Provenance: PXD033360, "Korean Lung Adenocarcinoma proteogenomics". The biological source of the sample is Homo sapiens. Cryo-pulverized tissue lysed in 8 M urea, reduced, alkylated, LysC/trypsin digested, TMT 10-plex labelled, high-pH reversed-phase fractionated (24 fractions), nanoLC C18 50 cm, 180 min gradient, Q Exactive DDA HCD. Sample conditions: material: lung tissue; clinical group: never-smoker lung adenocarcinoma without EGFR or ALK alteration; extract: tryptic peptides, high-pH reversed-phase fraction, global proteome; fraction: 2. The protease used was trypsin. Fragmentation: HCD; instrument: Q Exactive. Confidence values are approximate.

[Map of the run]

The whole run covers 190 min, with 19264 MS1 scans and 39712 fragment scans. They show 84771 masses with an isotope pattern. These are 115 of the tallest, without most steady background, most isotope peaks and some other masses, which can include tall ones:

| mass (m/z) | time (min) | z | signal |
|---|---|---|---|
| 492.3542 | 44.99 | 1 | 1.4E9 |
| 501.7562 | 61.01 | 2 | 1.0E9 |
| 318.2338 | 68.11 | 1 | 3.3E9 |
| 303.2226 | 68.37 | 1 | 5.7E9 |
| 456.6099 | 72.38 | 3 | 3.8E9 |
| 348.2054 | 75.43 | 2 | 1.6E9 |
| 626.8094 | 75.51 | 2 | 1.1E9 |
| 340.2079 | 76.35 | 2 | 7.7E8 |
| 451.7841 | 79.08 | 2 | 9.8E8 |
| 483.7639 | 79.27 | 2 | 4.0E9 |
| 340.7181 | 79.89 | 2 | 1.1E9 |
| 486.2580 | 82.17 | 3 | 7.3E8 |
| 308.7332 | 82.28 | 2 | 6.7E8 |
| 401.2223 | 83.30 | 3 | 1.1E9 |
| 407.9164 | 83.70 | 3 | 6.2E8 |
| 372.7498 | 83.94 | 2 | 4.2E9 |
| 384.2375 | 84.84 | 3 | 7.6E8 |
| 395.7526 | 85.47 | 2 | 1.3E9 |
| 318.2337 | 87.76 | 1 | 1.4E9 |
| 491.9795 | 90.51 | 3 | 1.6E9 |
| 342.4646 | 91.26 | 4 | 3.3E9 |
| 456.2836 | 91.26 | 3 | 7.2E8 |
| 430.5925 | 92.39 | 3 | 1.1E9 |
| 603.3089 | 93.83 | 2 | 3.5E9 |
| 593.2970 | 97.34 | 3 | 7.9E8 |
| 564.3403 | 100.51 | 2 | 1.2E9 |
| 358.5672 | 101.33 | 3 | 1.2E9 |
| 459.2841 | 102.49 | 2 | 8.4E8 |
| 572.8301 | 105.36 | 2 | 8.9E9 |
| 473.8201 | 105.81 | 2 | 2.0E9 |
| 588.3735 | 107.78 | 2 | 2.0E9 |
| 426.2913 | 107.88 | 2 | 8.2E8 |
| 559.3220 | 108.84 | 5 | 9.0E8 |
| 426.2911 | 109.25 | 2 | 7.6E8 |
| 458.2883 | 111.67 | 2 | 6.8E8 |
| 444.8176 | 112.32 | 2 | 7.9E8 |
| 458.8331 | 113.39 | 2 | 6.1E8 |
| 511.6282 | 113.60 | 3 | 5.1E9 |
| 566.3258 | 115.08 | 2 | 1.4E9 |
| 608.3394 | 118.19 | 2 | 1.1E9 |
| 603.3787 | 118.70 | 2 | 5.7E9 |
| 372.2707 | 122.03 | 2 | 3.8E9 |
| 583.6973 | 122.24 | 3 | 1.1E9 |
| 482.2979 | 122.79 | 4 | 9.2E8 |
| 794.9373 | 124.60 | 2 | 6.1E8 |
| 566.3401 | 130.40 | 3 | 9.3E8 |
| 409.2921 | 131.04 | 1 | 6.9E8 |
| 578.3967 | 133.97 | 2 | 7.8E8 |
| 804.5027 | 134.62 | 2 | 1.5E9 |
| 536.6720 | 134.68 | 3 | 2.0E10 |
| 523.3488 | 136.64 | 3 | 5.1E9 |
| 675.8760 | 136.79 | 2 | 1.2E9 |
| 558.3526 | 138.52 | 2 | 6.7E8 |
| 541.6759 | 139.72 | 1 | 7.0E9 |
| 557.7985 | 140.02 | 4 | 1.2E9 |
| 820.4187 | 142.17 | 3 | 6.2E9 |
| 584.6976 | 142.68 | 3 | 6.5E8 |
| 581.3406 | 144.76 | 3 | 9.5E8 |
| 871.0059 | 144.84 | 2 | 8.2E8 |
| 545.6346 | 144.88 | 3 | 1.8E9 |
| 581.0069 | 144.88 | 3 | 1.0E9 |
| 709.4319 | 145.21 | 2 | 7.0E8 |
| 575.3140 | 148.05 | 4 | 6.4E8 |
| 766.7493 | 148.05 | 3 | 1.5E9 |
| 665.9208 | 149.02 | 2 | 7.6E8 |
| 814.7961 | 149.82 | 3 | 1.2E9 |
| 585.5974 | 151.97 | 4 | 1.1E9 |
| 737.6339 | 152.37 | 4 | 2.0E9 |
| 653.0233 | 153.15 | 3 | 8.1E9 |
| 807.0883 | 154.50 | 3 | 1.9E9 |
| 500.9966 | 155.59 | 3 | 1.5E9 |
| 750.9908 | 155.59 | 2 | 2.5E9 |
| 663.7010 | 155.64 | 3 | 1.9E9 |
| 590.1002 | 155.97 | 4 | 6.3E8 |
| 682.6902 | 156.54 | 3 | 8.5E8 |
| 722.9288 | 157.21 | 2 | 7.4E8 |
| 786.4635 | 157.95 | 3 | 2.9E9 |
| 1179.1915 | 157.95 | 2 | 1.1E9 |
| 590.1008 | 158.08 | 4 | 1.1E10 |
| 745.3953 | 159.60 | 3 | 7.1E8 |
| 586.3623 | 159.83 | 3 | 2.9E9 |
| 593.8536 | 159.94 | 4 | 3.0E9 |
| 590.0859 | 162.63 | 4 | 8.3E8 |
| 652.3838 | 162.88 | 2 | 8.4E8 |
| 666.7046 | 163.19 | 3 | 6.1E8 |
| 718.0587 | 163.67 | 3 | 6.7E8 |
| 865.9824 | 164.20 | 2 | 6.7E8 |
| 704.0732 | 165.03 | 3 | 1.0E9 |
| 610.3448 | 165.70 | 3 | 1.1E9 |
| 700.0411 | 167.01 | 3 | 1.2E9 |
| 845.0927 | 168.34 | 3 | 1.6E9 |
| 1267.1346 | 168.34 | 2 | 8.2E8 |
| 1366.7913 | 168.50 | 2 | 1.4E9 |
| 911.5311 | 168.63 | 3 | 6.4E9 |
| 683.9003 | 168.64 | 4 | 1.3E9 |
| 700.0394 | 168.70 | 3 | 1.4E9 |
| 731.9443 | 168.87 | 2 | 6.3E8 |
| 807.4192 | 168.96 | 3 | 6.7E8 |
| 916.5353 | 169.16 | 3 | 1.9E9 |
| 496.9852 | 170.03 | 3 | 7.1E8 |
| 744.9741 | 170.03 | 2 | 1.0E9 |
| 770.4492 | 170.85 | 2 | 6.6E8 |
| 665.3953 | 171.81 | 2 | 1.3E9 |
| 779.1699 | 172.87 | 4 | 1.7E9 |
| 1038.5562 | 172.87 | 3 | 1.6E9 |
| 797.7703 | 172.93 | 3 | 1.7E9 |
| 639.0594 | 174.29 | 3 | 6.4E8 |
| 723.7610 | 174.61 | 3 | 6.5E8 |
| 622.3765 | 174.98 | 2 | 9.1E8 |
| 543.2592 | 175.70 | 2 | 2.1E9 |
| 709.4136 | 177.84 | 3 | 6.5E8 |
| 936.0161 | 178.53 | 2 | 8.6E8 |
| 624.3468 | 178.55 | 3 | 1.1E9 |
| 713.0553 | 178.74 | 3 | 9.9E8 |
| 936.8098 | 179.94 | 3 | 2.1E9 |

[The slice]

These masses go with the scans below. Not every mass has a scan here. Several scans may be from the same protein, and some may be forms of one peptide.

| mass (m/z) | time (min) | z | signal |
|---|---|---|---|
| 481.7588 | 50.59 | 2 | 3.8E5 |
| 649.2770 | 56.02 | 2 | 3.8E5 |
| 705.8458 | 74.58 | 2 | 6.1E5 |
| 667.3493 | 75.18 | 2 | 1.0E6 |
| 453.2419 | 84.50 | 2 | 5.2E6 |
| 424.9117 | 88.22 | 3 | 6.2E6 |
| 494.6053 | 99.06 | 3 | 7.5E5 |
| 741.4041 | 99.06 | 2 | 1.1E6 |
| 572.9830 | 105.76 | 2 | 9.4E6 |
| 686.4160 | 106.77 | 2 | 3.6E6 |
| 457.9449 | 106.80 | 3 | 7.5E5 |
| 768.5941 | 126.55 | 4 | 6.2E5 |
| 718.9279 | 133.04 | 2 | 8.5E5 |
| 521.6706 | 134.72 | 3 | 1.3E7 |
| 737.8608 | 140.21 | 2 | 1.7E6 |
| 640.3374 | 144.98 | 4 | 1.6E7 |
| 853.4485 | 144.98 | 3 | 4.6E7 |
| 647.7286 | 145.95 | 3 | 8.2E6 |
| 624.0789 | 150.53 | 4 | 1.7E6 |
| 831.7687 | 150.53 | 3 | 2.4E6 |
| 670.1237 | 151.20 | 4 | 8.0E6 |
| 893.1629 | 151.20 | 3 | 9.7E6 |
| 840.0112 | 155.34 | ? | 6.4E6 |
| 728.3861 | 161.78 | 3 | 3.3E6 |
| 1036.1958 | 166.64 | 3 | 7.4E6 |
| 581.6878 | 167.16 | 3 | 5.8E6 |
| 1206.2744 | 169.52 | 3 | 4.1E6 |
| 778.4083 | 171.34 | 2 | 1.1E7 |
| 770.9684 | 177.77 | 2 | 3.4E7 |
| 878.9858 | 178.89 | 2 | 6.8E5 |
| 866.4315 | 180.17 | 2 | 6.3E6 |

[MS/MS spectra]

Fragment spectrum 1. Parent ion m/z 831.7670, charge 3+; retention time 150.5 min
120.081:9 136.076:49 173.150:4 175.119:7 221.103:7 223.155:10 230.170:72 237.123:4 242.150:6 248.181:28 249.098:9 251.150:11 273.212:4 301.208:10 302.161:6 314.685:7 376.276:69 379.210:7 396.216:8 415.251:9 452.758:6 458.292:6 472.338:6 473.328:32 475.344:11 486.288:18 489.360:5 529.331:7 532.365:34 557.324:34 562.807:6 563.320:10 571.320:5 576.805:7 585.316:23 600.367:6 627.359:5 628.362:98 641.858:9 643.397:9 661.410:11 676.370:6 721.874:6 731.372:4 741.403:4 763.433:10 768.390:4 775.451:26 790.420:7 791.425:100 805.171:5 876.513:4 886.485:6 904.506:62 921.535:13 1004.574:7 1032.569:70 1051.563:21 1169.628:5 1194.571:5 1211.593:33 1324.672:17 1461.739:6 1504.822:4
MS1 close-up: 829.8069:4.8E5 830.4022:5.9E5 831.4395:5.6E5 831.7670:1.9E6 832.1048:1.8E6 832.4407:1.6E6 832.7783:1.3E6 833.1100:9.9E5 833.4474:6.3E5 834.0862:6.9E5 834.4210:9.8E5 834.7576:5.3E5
Interpreted peaks:
y1 376.276
y2 475.344
y3 532.365
y4 661.410
y5 775.451
y7 1051.563
y8 1211.593
y9 1324.672
y10 1461.739
y10++ 731.372
b1 301.208
b2 415.251
b3 486.288
b4 557.324
b5 628.362
b6 791.425
b7 904.506
b8 1032.569
b9 1169.628
b9++ 585.316
b10++ 641.858
b11++ 721.874
y4-H2O 643.397
y8-NH3 1194.571
b9-NH3++ 576.805
a1 273.212
a3 458.292
a4 529.331
a5 600.367
a6 763.433
a7 876.513
a8 1004.574
internal HL-CO 223.155
internal LQ 242.150
internal HL 251.150
internal LQH 379.210
immonium F 120.081
immonium Y 136.076
tag ion 230.170
Sequences that fit:
1. (tmt)-ANAAAYLQHLC(cam)FENEGVK(tmt), probability 99%

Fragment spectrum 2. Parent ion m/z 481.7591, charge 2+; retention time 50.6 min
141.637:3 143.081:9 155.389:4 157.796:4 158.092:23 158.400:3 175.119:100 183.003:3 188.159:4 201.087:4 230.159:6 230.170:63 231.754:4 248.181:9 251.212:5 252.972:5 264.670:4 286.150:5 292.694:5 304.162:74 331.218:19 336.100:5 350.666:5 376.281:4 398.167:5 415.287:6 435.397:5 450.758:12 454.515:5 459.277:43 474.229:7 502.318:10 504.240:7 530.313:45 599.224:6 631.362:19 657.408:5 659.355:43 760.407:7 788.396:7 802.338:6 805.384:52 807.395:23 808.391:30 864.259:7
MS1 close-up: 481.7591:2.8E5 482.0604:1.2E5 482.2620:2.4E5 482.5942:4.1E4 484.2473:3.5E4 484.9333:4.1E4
Interpreted peaks:
y1 175.119
y2 304.162
y4 504.240
b3 459.277
b4 530.313
b5 659.355
b6 788.396
y1-NH3 158.092
y2-H2O 286.150
a4 502.318
a5 631.362
a6 760.407
internal AA 143.081
internal AE 201.087
tag ion 230.170
Sequences that fit:
1. (tmt)-SAAAEER, probability 75%

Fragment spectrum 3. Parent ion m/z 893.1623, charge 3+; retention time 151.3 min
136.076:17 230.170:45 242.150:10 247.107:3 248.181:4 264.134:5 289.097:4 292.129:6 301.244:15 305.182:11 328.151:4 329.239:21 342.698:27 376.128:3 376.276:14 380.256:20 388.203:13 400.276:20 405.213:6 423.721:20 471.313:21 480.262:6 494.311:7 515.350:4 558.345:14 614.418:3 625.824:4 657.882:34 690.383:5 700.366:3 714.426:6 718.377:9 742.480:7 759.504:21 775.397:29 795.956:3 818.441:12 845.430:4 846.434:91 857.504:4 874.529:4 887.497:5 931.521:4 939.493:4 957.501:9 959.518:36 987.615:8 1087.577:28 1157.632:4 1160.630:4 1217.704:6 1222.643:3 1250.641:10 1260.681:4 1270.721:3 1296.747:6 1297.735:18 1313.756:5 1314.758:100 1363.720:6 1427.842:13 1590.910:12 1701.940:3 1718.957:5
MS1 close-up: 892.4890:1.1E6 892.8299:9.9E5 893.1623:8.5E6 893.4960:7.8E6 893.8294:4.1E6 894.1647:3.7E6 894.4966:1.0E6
Interpreted peaks:
y1 376.276
y4 759.504
y4++ 380.256
y5 874.529
y6 987.615
y6++ 494.311
y8 1217.704
y9 1314.758
y9++ 657.882
y10 1427.842
y10++ 714.426
y11 1590.910
y11++ 795.956
y12 1718.957
b1 329.239
b2 400.276
b3 471.313
b4 558.345
b5 718.377
b6 775.397
b7 846.434
b8 959.518
b9 1087.577
b10 1250.641
b11 1363.720
y2-NH3 515.350
y3-NH3 614.418
y4-NH3 742.480
y5-NH3 857.504
y9-H2O 1296.747
y9-NH3 1297.735
y12-NH3 1701.940
b5-H2O 700.366
a1 301.244
a5 690.383
a7 818.441
a8 931.521
a10 1222.643
internal IQ 242.150
internal QY-CO 264.134
internal C(cam)GA 289.097
internal QY 292.129
internal PTE 328.151
internal ASC(cam)G 376.128
internal IQY 405.213
immonium Y 136.076
tag ion 230.170
Sequences that fit:
1. (tmt)-VAASC(cam)GAIQYIPTELDQVRK(tmt), probability 99%

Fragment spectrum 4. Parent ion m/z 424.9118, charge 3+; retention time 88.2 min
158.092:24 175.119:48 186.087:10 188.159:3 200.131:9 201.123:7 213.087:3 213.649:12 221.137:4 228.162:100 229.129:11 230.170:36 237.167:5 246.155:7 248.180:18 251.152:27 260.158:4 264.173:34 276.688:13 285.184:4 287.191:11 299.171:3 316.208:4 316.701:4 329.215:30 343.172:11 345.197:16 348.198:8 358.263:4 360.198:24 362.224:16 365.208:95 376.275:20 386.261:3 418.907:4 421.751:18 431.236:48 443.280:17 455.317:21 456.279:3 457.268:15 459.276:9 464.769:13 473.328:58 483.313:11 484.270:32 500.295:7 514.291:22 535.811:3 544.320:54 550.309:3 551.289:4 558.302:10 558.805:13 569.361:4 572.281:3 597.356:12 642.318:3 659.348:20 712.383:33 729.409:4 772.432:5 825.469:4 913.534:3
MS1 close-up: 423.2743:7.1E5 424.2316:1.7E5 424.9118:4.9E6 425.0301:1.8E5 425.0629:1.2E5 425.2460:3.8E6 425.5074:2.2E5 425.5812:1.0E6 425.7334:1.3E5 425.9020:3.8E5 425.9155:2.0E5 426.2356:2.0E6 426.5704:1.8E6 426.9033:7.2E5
Interpreted peaks:
y1 175.119
y2 246.155
y3 360.198
y4 431.236
y5 544.320
y6 659.348
y7 772.432
y8++ 464.769
b1 345.197
b2++ 251.152
b4 729.409
b4++ 365.208
b5++ 421.751
b6 913.534
b6++ 457.268
b7++ 514.291
y1-NH3 158.092
y2-NH3 229.129
y3-NH3 343.172
y6-NH3 642.318
b2-NH3 484.270
b3-NH3 597.356
b4-NH3 712.383
b5-NH3 825.469
p-H2O+++ 418.907
internal AN 186.087
internal IAN 299.171
tag ion 230.170
Sequences that fit:
1. (tmt)-DRIDIANAR, probability 99%

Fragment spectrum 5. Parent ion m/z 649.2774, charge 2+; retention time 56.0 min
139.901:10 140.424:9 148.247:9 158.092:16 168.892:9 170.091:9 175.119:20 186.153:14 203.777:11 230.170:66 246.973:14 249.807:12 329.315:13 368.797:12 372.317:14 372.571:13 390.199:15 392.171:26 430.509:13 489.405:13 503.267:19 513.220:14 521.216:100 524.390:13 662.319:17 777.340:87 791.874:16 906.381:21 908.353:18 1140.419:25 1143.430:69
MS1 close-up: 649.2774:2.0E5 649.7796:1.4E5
Interpreted peaks:
y1 175.119
y3 392.171
y4 521.216
y9 908.353
b1 390.199
b5 662.319
b6 777.340
b7 906.381
y1-NH3 158.092
tag ion 230.170
Sequences that fit:
1. (tmt)-C(cam)GASGDEC(cam)GR, probability 95%

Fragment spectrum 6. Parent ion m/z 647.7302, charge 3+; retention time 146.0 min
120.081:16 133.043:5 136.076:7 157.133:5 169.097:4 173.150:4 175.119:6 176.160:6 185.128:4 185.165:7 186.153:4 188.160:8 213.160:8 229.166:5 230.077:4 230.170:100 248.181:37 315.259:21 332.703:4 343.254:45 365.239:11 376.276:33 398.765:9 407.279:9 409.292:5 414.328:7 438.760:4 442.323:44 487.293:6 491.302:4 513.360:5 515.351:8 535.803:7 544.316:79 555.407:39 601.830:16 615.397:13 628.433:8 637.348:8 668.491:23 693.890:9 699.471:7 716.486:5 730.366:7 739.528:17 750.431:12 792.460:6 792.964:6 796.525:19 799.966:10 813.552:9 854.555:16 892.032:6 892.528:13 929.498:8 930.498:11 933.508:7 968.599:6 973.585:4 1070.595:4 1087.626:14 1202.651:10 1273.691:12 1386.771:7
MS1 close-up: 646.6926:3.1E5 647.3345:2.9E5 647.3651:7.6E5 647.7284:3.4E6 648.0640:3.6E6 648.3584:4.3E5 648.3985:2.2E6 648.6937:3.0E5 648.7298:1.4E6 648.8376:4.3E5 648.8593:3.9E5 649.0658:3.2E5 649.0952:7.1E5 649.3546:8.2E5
Interpreted peaks:
y1 376.276
y5 813.552
y5++ 407.279
y6 973.585
y6++ 487.293
y7 1087.626
y7++ 544.316
y8 1202.651
y8++ 601.830
y9 1273.691
y9++ 637.348
y10 1386.771
y10++ 693.890
y11++ 750.431
y12++ 799.966
b1 343.254
b2 442.323
b3 555.407
b4 668.491
b5 739.528
b6 854.555
b7 968.599
y2-NH3 515.351
y3-NH3 628.433
y4-NH3 699.471
y5-NH3 796.525
y5-NH3++ 398.765
y7-NH3 1070.595
y7-NH3++ 535.803
a1 315.259
a2 414.328
internal LA-CO 157.133
internal PA 169.097
internal LA 185.128
internal VI-CO 185.165
internal VI 213.160
internal N(deam)N 230.077
immonium C(cam) 133.043
tag ion 230.170
Sequences that fit:
1. (tmt)-LVILAN(deam)NC(cam)PALRK(tmt), probability 99%

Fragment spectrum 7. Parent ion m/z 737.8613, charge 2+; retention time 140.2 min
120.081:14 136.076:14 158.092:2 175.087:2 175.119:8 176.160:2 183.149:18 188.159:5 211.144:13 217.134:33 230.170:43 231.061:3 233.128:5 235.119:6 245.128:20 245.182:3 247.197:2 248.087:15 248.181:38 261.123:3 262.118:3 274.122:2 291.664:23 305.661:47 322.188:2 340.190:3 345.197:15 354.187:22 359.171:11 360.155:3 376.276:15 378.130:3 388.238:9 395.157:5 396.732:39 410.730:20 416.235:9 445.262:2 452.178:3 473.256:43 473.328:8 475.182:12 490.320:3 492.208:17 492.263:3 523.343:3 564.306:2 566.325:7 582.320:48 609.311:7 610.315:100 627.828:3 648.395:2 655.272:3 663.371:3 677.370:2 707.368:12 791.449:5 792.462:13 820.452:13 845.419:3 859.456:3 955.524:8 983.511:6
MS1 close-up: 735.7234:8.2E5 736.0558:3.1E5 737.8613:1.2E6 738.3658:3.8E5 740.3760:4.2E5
Interpreted peaks:
y2 248.087
y3 395.157
y4 492.208
y5 655.272
b1 345.197
b2 416.235
b3 473.256
b4 610.315
b5 707.368
b5++ 354.187
b6 820.452
b6++ 410.730
b7 983.511
b7++ 492.263
y2-NH3 231.061
y3-NH3 378.130
y4-NH3 475.182
a2 388.238
a3 445.262
a4 582.320
a6 792.462
a7 955.524
internal PL-CO 183.149
internal PL 211.144
internal PF-CO 217.134
internal YP-CO 233.128
internal HP 235.119
internal PF 245.128
internal YP 261.123
internal FN 262.118
internal PFN 359.171
immonium F 120.081
immonium Y 136.076
tag ion 230.170
Sequences that fit:
1. (tmt)-DAGHPLYPFND, probability 99%

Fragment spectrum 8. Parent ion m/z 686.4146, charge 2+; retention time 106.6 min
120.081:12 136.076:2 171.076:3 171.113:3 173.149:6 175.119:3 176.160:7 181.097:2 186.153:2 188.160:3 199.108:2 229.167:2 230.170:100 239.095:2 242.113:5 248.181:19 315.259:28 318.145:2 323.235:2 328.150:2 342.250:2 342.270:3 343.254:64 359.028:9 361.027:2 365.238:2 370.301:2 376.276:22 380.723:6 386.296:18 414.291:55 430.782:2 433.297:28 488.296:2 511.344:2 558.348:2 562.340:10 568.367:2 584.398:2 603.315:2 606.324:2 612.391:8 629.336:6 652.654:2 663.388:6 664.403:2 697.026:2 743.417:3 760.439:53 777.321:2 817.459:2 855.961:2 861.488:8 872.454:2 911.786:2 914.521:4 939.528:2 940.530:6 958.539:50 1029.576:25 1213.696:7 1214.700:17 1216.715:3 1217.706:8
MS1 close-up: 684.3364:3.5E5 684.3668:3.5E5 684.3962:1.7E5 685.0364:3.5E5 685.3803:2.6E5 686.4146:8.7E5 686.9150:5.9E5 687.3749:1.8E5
Interpreted peaks:
y1 376.276
y2 433.297
y3 562.340
y4 663.388
y5 760.439
y5++ 380.723
y6 861.488
y7 958.539
y8 1029.576
b1 343.254
b2 414.291
b3 511.344
b4 612.391
b7 939.528
y5-NH3 743.417
y7-H2O 940.530
a1 315.259
a2 386.296
a4 584.398
internal PT-CO 171.113
internal PT-H2O 181.097
internal PT 199.108
internal PTE 328.150
tag ion 230.170
Sequences that fit:
1. (tmt)-LAPTPTEGK(tmt), probability 99%

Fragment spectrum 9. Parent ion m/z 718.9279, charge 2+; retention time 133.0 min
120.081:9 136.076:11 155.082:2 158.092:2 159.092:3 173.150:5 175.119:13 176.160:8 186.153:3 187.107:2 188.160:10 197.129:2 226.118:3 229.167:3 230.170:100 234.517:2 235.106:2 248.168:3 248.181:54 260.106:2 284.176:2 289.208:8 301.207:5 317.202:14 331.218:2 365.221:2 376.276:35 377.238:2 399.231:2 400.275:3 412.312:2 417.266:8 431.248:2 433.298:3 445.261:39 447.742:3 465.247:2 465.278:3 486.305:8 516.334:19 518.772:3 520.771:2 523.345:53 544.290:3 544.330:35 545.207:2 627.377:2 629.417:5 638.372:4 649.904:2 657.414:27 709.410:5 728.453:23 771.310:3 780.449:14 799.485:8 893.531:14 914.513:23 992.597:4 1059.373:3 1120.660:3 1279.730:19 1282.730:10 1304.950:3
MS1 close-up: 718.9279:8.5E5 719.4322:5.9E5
Interpreted peaks:
y1 376.276
y2 523.345
y3 638.372
y4 709.410
y5 780.449
y6 893.531
y7 992.597
y8 1120.660
b1 317.202
b2 445.261
b3 544.330
b4 657.414
b5 728.453
b6 799.485
b7 914.513
a1 289.208
a2 417.266
a3 516.334
a4 629.417
immonium F 120.081
tag ion 230.170
Sequences that fit:
1. (tmt)-SQVIAADFK(tmt), probability 99%

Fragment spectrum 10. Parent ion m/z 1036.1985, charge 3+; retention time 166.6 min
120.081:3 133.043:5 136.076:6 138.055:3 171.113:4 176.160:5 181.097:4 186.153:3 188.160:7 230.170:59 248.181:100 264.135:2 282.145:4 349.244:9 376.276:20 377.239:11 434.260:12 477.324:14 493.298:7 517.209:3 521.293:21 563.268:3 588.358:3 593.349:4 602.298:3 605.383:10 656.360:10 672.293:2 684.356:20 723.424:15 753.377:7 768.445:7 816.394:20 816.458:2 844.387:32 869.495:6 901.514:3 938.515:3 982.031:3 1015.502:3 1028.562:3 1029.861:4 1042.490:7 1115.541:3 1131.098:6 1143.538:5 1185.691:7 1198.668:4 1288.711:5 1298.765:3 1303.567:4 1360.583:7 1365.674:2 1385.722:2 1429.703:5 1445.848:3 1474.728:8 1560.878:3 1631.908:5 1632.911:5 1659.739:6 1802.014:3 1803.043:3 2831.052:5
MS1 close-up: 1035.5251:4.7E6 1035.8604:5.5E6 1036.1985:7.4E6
Interpreted peaks: no ion series assigned
Sequences that fit: unidentified

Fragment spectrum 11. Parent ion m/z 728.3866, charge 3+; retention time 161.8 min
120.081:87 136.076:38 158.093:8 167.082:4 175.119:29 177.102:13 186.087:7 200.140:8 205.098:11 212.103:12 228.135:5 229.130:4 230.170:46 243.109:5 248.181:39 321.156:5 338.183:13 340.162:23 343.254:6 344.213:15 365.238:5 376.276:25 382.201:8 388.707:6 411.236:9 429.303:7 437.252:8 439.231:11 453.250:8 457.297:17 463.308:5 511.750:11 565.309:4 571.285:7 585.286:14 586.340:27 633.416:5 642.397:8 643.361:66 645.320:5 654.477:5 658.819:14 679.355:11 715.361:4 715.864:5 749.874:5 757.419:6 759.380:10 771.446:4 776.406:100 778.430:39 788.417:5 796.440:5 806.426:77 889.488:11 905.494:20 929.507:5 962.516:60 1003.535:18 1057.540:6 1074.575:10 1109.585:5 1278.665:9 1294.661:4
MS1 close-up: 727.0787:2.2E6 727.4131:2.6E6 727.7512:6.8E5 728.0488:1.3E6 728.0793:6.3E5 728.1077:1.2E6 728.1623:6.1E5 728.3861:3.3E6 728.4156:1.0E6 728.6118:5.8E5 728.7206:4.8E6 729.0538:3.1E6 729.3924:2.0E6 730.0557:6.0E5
Interpreted peaks:
y1 175.119
y2 338.183
y3 437.252
y4 565.309
y5 679.355
y6 776.406
y6++ 388.707
y7 889.488
y8 1003.535
y9 1074.575
y11 1278.665
b1 344.213
b2 457.297
b3 586.340
b4 643.361
b5 806.426
b6 905.494
b7 962.516
b8 1109.585
b10 1294.661
y1-NH3 158.093
y2-NH3 321.156
y6-NH3 759.380
y9-NH3 1057.540
b5-H2O 788.417
a2 429.303
a5 778.430
internal GF-CO 177.102
internal AN 186.087
internal NL-CO 200.140
internal GF 205.098
internal PN 212.103
internal NL 228.135
internal NQ 243.109
internal PNQ 340.162
internal NLPN 439.231
internal LPNQ 453.250
immonium F 120.081
immonium Y 136.076
tag ion 230.170
Sequences that fit:
1. (tmt)-NLEGYVGFANLPNQVYR, probability 99%

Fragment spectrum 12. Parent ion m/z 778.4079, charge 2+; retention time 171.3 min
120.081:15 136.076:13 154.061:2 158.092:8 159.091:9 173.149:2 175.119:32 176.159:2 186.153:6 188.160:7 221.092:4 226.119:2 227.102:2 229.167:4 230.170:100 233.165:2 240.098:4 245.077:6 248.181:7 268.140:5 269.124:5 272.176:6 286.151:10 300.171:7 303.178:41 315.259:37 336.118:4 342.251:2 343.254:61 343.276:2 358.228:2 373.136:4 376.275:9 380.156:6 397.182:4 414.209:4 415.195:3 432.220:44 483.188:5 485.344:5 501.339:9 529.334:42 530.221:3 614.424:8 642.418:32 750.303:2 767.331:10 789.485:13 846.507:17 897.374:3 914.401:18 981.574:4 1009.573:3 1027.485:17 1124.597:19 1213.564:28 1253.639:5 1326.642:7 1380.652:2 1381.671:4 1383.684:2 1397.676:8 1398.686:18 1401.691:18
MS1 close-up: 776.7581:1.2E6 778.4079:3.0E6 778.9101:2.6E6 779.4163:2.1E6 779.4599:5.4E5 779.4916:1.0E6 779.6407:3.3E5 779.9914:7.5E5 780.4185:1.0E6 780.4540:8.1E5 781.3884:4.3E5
Interpreted peaks:
y1 175.119
y2 303.178
y3 432.220
y6 767.331
y7 914.401
y8 1027.485
y9 1213.564
b1 343.254
b2 529.334
b3 642.418
b4 789.485
b5 846.507
b6 1009.573
b7 1124.597
b8 1253.639
y1-NH3 158.092
y2-NH3 286.151
y3-H2O 414.209
y3-NH3 415.195
y4-NH3 530.221
y6-NH3 750.303
y7-NH3 897.374
a1 315.259
a2 501.339
a3 614.424
a6 981.574
internal GY 221.092
internal DE 245.077
internal WL-CO 272.176
internal WL 300.171
internal GYD 336.118
internal DEQ 373.136
internal FGYD 483.188
immonium F 120.081
immonium Y 136.076
immonium W 159.091
tag ion 230.170
Sequences that fit:
1. (tmt)-LWLFGYDEQR, probability 99%

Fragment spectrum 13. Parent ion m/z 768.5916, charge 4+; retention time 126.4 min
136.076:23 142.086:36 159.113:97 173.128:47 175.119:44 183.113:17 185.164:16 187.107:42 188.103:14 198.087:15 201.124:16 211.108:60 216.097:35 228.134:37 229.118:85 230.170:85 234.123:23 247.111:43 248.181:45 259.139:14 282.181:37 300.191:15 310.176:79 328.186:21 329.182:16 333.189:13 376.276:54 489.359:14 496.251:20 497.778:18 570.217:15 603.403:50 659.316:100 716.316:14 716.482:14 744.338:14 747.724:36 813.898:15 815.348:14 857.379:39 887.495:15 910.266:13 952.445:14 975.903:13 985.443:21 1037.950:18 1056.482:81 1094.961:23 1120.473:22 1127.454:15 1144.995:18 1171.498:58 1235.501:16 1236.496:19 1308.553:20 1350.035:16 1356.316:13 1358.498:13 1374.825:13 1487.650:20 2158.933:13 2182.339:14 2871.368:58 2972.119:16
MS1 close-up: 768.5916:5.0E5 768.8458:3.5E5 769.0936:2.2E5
Interpreted peaks:
y1 175.119
y3 333.189
y4 496.251
y5 659.316
y9 1120.473
y10 1235.501
b1 142.086
b2 229.118
b3 328.186
y2-NH3 259.139
y7-CH4SO 857.379
y8-CH4SO 985.443
y9-CH4SO 1056.482
y10-CH4SO 1171.498
y11-CH4SO 1308.553
b2-H2O 211.108
b3-H2O 310.176
a2 201.124
a3 300.191
internal INT 329.182
immonium Y 136.076
y10 iso1 1236.496
Sequences that fit:
1. (ac)-VSVINTVDTSHEDM(ox)IHDAQM(ox)DYYGTR, probability 90%

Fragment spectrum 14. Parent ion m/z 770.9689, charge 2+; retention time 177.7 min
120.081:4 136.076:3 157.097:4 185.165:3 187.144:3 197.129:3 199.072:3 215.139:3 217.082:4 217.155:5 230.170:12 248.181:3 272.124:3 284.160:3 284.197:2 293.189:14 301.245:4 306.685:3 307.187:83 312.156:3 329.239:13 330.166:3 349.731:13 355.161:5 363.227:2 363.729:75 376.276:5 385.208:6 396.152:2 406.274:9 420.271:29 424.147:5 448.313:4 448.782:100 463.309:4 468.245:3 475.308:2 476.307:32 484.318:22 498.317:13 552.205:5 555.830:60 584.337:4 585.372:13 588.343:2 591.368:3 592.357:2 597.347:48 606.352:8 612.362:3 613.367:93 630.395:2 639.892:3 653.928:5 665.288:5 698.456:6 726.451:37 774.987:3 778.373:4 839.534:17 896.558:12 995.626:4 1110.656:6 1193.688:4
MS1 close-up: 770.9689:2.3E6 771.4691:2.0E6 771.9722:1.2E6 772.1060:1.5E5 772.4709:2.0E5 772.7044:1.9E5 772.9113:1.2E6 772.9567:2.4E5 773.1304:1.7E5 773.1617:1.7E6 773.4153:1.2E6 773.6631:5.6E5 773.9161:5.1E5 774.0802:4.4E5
Interpreted peaks:
y2 217.155
b1 329.239
b2 476.307
b3 613.367
b4 726.451
b5 839.534
b6 896.558
b6++ 448.782
b7 995.626
b7++ 498.317
b8 1110.656
b8++ 555.830
b9++ 606.352
b9-H2O 1193.688
b9-H2O++ 597.347
a1 301.245
a2 448.313
a3 585.372
a4 698.456
internal GV 157.097
internal TL-CO 187.144
internal TL-H2O 197.129
internal DT-H2O 199.072
internal TL 215.139
internal DT 217.082
internal GVD 272.124
internal LLG 284.197
internal DTL-H2O 312.156
internal DTL 330.166
internal LGVD 385.208
immonium F 120.081
tag ion 230.170
Sequences that fit:
1. (tmt)-VFHLLGVDTLVV, probability 99%

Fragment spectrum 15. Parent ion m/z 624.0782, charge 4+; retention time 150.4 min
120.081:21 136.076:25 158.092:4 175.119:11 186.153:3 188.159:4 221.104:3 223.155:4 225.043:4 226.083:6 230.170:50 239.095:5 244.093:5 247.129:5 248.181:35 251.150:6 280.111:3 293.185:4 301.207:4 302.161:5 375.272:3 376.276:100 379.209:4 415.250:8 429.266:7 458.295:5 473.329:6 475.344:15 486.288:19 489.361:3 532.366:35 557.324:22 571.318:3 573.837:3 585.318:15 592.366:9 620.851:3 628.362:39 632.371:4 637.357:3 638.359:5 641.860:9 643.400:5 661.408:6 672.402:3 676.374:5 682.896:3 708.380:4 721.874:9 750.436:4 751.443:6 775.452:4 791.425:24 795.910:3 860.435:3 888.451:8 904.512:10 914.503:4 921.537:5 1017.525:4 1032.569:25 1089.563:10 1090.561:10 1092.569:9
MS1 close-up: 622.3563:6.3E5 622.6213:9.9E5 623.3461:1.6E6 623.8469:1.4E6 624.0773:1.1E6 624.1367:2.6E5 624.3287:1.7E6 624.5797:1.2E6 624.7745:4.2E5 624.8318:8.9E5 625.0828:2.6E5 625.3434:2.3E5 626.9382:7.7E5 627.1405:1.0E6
Same neutral mass as scan 1, in a different charge state and at about the same time. The peaks in common include that scan's b9++, b10++, b11++, y1, y2, y3, y4 and y5.
Interpreted peaks:
y1 376.276
y2 475.344
y3 532.366
y4 661.408
y5 775.452
b1 301.207
b2 415.250
b3 486.288
b4 557.324
b5 628.362
b6 791.425
b7 904.512
b8 1032.569
b9++ 585.318
b10++ 641.860
b11++ 721.874
y4-H2O 643.400
a3 458.295
internal HL-CO 223.155
internal EN-H2O 226.083
internal EN 244.093
internal HL 251.150
internal LQH 379.209
immonium F 120.081
immonium Y 136.076
tag ion 230.170
Sequences that fit:
1. (tmt)-ANAAAYLQHLC(cam)FENEGVK(tmt), probability 99%

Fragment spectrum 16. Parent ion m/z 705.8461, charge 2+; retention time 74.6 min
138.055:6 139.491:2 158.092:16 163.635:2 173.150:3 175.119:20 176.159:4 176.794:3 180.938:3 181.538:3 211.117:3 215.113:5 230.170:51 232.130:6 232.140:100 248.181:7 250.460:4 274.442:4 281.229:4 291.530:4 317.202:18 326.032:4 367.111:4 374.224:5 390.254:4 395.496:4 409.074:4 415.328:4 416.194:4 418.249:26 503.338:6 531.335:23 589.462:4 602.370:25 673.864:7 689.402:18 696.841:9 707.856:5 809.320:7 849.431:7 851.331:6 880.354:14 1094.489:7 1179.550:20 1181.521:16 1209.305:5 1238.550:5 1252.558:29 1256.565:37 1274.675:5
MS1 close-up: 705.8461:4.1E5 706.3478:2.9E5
Interpreted peaks:
y1 175.119
y2 232.140
y7 809.320
y8 880.354
y10 1094.489
b1 317.202
b2 418.249
b3 531.335
b4 602.370
b5 689.402
b6 849.431
b9 1179.550
y1-NH3 158.092
y2-NH3 215.113
a2 390.254
a3 503.338
p-H2O++ 696.841
tag ion 230.170
Sequences that fit:
1. (tmt)-STIASC(cam)SQDGR, probability 99%

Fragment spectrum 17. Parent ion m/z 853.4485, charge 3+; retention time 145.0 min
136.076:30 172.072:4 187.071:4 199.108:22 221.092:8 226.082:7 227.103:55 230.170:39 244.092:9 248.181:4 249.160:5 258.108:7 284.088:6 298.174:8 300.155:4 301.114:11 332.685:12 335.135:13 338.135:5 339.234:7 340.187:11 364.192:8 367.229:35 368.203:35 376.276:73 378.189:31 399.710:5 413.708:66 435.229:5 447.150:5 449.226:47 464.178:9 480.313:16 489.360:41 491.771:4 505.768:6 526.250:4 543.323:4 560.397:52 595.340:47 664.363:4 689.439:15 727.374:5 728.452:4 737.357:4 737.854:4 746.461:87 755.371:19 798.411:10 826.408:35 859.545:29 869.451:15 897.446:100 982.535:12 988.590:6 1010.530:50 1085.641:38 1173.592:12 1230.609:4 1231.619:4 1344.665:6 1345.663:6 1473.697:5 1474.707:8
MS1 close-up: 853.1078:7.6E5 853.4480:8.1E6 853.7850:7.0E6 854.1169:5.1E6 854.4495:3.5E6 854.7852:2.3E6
Interpreted peaks:
y1 376.276
y2 489.360
y3 560.397
y4 689.439
y5 746.461
y6 859.545
y7 988.590
y8 1085.641
y8++ 543.323
b1 367.229
b2 480.313
b3 595.340
b3++ 298.174
b4 755.371
b4++ 378.189
b5 826.408
b5++ 413.708
b6 897.446
b6++ 449.226
b7 1010.530
b7++ 505.768
b8 1173.592
b9 1230.609
b10 1344.665
b11 1473.697
b11++ 737.357
y5-H2O 728.452
a1 339.234
a4 727.374
a5 798.411
a6 869.451
a7 982.535
internal GN 172.072
internal GE 187.071
internal EP-CO 199.108
internal YG 221.092
internal NE-H2O 226.082
internal EP 227.103
internal NE 244.092
internal GEA 258.108
internal EIG 300.155
internal GNE 301.114
internal YGN 335.135
internal PEI 340.187
internal YGNE 464.178
internal PEIGE 526.250
immonium Y 136.076
tag ion 230.170
b11++ iso1 737.854
b9 iso1 1231.619
b10 iso1 1345.663
b11 iso1 1474.707
Sequences that fit:
1. (tmt)-HIDC(cam)AAIYGNEPEIGEALK(tmt), probability 99%

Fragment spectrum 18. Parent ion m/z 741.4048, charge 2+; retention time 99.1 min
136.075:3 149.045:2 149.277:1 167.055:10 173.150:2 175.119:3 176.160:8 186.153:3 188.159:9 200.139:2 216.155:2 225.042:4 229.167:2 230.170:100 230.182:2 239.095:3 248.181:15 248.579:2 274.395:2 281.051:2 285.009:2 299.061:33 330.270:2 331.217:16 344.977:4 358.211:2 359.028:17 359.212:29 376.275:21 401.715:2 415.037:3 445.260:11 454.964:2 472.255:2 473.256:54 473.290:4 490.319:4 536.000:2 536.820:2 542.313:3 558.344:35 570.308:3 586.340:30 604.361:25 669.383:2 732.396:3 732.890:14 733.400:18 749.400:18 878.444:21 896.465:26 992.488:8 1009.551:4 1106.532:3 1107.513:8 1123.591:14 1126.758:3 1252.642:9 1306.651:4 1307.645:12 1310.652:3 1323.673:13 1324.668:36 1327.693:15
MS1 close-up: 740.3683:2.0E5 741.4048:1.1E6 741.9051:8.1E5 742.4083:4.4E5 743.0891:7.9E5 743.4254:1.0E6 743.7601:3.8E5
Interpreted peaks:
y1 376.275
y2 490.319
y3 604.361
y4 733.400
y5 896.465
y6 1009.551
y7 1123.591
b1 359.212
b2 473.256
b3 586.340
b4 749.400
b5 878.444
b6 992.488
b7 1106.532
y2-NH3 473.290
a1 331.217
a2 445.260
a3 558.344
p-H2O++ 732.396
p-NH3++ 732.890
immonium Y 136.075
tag ion 230.170
Sequences that fit:
1. (tmt)-ENIYENNK(tmt), probability 99%

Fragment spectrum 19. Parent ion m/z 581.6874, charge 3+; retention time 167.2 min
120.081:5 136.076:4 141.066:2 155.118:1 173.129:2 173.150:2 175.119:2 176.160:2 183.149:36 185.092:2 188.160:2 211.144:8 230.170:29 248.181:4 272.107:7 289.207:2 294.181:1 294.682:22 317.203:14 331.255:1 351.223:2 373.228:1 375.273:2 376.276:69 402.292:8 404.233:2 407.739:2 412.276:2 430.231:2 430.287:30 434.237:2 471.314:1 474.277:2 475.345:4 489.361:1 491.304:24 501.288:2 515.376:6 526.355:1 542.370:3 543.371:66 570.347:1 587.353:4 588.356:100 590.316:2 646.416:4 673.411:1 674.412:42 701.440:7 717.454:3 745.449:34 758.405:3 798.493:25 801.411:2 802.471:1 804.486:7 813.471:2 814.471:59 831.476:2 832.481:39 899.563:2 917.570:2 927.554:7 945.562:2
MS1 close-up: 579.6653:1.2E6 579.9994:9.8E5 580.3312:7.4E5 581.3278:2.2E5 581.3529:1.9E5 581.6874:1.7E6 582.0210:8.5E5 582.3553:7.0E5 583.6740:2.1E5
Interpreted peaks:
y1 376.276
y2 491.304
y3 588.356
y3++ 294.682
y4 701.440
y4++ 351.223
y5 798.493
b1 317.203
b2 430.287
b3 543.371
b4 674.412
b5 745.449
b6 832.481
b7 945.562
y2-NH3 474.277
y3-H2O 570.347
b2-H2O 412.276
b6-H2O 814.471
b7-H2O 927.554
a1 289.207
a2 402.292
a3 515.376
a4 646.416
a5 717.454
a6 804.486
a7 917.570
internal IP-CO 183.149
internal IP 211.144
tag ion 230.170
Sequences that fit:
1. (tmt)-SILMASIPLPDK(tmt), probability 99%

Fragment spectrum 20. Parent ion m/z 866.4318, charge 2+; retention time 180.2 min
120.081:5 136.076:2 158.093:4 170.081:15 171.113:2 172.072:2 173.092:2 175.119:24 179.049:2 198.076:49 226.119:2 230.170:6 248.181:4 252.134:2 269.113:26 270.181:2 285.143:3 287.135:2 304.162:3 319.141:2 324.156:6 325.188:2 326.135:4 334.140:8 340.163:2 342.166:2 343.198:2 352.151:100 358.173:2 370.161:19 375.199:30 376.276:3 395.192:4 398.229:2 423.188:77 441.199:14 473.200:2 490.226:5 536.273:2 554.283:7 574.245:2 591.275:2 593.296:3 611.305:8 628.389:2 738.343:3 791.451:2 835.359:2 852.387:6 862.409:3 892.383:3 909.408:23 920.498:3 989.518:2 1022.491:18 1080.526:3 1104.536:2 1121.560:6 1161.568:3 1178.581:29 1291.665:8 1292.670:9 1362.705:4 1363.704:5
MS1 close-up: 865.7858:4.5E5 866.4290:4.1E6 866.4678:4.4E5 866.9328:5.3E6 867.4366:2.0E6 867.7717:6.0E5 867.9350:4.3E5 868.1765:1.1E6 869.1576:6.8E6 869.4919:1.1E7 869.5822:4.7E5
Interpreted peaks: no ion series assigned
Sequences that fit: not identified

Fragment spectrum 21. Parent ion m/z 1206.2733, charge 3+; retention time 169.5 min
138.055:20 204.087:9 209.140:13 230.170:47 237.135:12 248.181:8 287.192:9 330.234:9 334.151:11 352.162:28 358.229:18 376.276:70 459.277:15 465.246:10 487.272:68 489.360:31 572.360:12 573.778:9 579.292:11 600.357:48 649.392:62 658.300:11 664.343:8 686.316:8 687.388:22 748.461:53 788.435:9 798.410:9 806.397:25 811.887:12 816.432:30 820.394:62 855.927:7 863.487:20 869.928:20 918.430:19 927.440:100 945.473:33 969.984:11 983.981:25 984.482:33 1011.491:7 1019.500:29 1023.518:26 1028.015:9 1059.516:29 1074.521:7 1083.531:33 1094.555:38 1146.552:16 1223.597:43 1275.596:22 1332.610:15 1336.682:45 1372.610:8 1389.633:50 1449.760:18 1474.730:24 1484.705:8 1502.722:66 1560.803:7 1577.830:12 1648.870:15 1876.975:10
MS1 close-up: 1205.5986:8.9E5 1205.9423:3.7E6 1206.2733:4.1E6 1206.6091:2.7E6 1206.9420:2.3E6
Interpreted peaks:
y1 376.276
y2 489.360
y3 649.392
y4 748.461
y5 863.487
y6 1023.518
y7 1094.555
y8 1223.597
y9 1336.682
y10 1449.760
y11 1577.830
y12 1648.870
y14 1876.975
b1 287.192
b2 358.229
b3 487.272
b4 600.357
b5 687.388
b6 816.432
b7 945.473
b8 1059.516
b9 1146.552
b10 1275.596
b11 1332.610
b12 1389.633
b13 1502.722
b14++ 820.394
b15++ 869.928
b16++ 927.440
b17++ 983.981
b18++ 1019.500
b19++ 1083.531
y11-NH3 1560.803
b12-NH3 1372.610
b13-H2O 1484.705
b14-NH3++ 811.887
b16-H2O++ 918.430
b19-H2O++ 1074.521
a2 330.234
a3 459.277
a4 572.360
a6 788.435
a13 1474.730
internal HV-CO 209.140
internal HV 237.135
internal HVD 352.162
internal LHVD 465.246
tag ion 230.170
b17++ iso1 984.482
Sequences that fit:
1. (tmt)-GAEISEENSEGGLHVDLAQIIEAC(cam)DVC(cam)LK(tmt) selected as M+2, probability 99%

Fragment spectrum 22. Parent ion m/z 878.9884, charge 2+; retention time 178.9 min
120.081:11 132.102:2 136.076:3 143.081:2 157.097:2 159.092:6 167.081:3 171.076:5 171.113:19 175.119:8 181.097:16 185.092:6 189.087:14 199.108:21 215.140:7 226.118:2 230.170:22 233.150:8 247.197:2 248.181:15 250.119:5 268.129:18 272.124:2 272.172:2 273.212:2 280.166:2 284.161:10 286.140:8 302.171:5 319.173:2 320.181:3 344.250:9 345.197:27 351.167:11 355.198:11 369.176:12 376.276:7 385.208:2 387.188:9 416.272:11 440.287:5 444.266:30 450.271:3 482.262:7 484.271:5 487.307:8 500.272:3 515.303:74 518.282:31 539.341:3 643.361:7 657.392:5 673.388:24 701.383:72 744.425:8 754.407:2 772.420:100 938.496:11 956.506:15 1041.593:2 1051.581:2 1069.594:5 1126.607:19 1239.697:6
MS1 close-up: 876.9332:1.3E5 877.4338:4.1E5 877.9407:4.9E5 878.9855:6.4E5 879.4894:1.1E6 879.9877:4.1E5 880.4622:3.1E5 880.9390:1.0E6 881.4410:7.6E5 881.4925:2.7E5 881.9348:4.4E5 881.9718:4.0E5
Interpreted peaks:
y1 132.102
y2 233.150
y3 320.181
y5 518.282
b1 345.197
b2 444.266
b3 515.303
b4 701.383
b5 772.420
b7 956.506
b8 1069.594
b9 1126.607
b10 1239.697
y2-H2O 215.140
y3-H2O 302.171
y5-H2O 500.272
b5-H2O 754.407
b7-H2O 938.496
b8-H2O 1051.581
a2 416.272
a3 487.307
a4 673.388
a5 744.425
a8 1041.593
internal PS-CO 157.097
internal PS-H2O 167.081
internal TS-H2O 171.076
internal VA 171.113
internal PT-H2O 181.097
internal PS 185.092
internal TS 189.087
internal PT 199.108
internal PTS-H2O 268.129
internal PTS 286.140
internal PSIG 355.198
internal PTST 387.188
immonium W 159.092
tag ion 230.170
Sequences that fit:
1. (tmt)-DVAWAPSIGLPTSTI, probability 99%

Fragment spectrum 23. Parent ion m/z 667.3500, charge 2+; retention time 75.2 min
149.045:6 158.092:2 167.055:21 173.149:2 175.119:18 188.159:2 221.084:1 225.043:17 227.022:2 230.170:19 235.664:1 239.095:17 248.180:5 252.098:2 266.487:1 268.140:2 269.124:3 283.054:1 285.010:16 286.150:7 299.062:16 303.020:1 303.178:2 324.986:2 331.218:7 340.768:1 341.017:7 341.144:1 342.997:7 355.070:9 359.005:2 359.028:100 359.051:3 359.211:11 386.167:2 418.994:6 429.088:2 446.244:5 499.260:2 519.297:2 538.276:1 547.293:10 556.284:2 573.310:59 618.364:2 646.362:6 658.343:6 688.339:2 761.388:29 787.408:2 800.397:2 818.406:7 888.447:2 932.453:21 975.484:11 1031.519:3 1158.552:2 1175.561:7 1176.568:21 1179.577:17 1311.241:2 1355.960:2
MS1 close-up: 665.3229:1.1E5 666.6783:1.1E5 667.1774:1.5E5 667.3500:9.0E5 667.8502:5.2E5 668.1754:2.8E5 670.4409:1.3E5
Interpreted peaks:
y1 175.119
y2 303.178
y5 573.310
y6 688.339
y7 787.408
y8 888.447
y9 975.484
b1 359.211
b2 446.244
b3 547.293
b4 646.362
b5 761.388
b6 818.406
b7 932.453
b8 1031.519
y1-NH3 158.092
y2-NH3 286.150
y4-NH3 499.260
y5-NH3 556.284
b6-H2O 800.397
a1 331.218
a3 519.297
a4 618.364
p-H2O++ 658.343
internal VDGN 386.167
tag ion 230.170
Sequences that fit:
1. (tmt)-ESTVDGNVQR, probability 99%

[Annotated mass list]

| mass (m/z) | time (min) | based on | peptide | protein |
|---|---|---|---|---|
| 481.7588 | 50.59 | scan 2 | (tmt)-SAAAEER (uncertain) | SEPTIN7, if the peptide is right |
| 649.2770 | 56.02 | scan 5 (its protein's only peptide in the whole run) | (tmt)-C(cam)GASGDEC(cam)GR | KSR1 (rests on one peptide) |
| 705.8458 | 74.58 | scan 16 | (tmt)-STIASC(cam)SQDGR | SEC13 |
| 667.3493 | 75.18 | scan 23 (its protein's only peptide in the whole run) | (tmt)-ESTVDGNVQR | ERICH5 (rests on one peptide) |
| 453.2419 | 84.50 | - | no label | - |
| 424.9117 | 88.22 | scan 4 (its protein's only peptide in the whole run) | (tmt)-DRIDIANAR | SNAP23 (rests on one peptide) |
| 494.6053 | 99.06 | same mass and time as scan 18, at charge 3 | (tmt)-ENIYENNK(tmt) | MICALL2 |
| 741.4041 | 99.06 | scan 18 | (tmt)-ENIYENNK(tmt) | MICALL2 |
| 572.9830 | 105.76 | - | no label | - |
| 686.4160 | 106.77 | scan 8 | (tmt)-LAPTPTEGK(tmt) | MICALL2 |
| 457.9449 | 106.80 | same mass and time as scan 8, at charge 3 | (tmt)-LAPTPTEGK(tmt) | MICALL2 |
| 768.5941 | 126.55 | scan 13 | (ac)-VSVINTVDTSHEDM(ox)IHDAQM(ox)DYYGTR | SEC13 |
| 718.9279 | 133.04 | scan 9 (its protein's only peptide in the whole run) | (tmt)-SQVIAADFK(tmt) | PIGG (rests on one peptide) |
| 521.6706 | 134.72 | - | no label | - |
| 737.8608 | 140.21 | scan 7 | (tmt)-DAGHPLYPFND | AKR1A1 |
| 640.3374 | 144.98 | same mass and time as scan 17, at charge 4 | (tmt)-HIDC(cam)AAIYGNEPEIGEALK(tmt) | AKR1A1 |
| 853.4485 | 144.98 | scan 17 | (tmt)-HIDC(cam)AAIYGNEPEIGEALK(tmt) | AKR1A1 |
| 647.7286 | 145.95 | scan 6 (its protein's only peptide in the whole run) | (tmt)-LVILAN(deam)NC(cam)PALRK(tmt) | RPL30 (rests on one peptide) |
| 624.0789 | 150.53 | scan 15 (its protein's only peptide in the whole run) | (tmt)-ANAAAYLQHLC(cam)FENEGVK(tmt) | ARVCF (rests on one peptide) |
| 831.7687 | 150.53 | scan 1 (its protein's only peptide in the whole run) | (tmt)-ANAAAYLQHLC(cam)FENEGVK(tmt) | ARVCF (rests on one peptide) |
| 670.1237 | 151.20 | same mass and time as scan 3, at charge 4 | (tmt)-VAASC(cam)GAIQYIPTELDQVRK(tmt) | EIF3M |
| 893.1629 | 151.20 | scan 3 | (tmt)-VAASC(cam)GAIQYIPTELDQVRK(tmt) | EIF3M |
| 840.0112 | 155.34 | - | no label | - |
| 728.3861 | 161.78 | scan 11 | (tmt)-NLEGYVGFANLPNQVYR | SEPTIN7 |
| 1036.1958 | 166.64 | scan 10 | no label | - |
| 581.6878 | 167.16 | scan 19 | (tmt)-SILMASIPLPDK(tmt) | PNP |
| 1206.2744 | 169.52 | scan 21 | (tmt)-GAEISEENSEGGLHVDLAQIIEAC(cam)DVC(cam)LK(tmt) selected as M+2 | EIF3M |
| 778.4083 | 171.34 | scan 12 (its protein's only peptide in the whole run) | (tmt)-LWLFGYDEQR | ATG3 (rests on one peptide) |
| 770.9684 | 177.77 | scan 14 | (tmt)-VFHLLGVDTLVV | PNP |
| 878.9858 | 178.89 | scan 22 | (tmt)-DVAWAPSIGLPTSTI | SEC13 |
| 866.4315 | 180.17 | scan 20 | no label | - |

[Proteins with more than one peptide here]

- Scans 3 and 21: 2 peptides of Eukaryotic translation initiation factor 3 subunit M (EIF3M, Q7L2H7). These scans cover residues 26-54 and 130-149 of its 374 residues.
- Scans 7 and 17: 2 peptides of Aldo-keto reductase family 1 member A1 (AKR1A1, P14550). These scans cover residues 43-61 and 313-323 of its 325 residues.
- Scans 8 and 18: 2 peptides of MICAL-like protein 2 (MICALL2, Q8IY33). These scans cover residues 56-63 and 327-335 of its 904 residues.
- Scans 13, 16 and 22: 3 peptides of Protein SEC13 homolog (SEC13, P55735). These scans cover residues 2-27 and 217-239 of its 322 residues.
- Scans 14 and 19: 2 peptides of Purine nucleoside phosphorylase (PNP, P00491). These scans cover residues 102-113 and 276-287 of its 289 residues.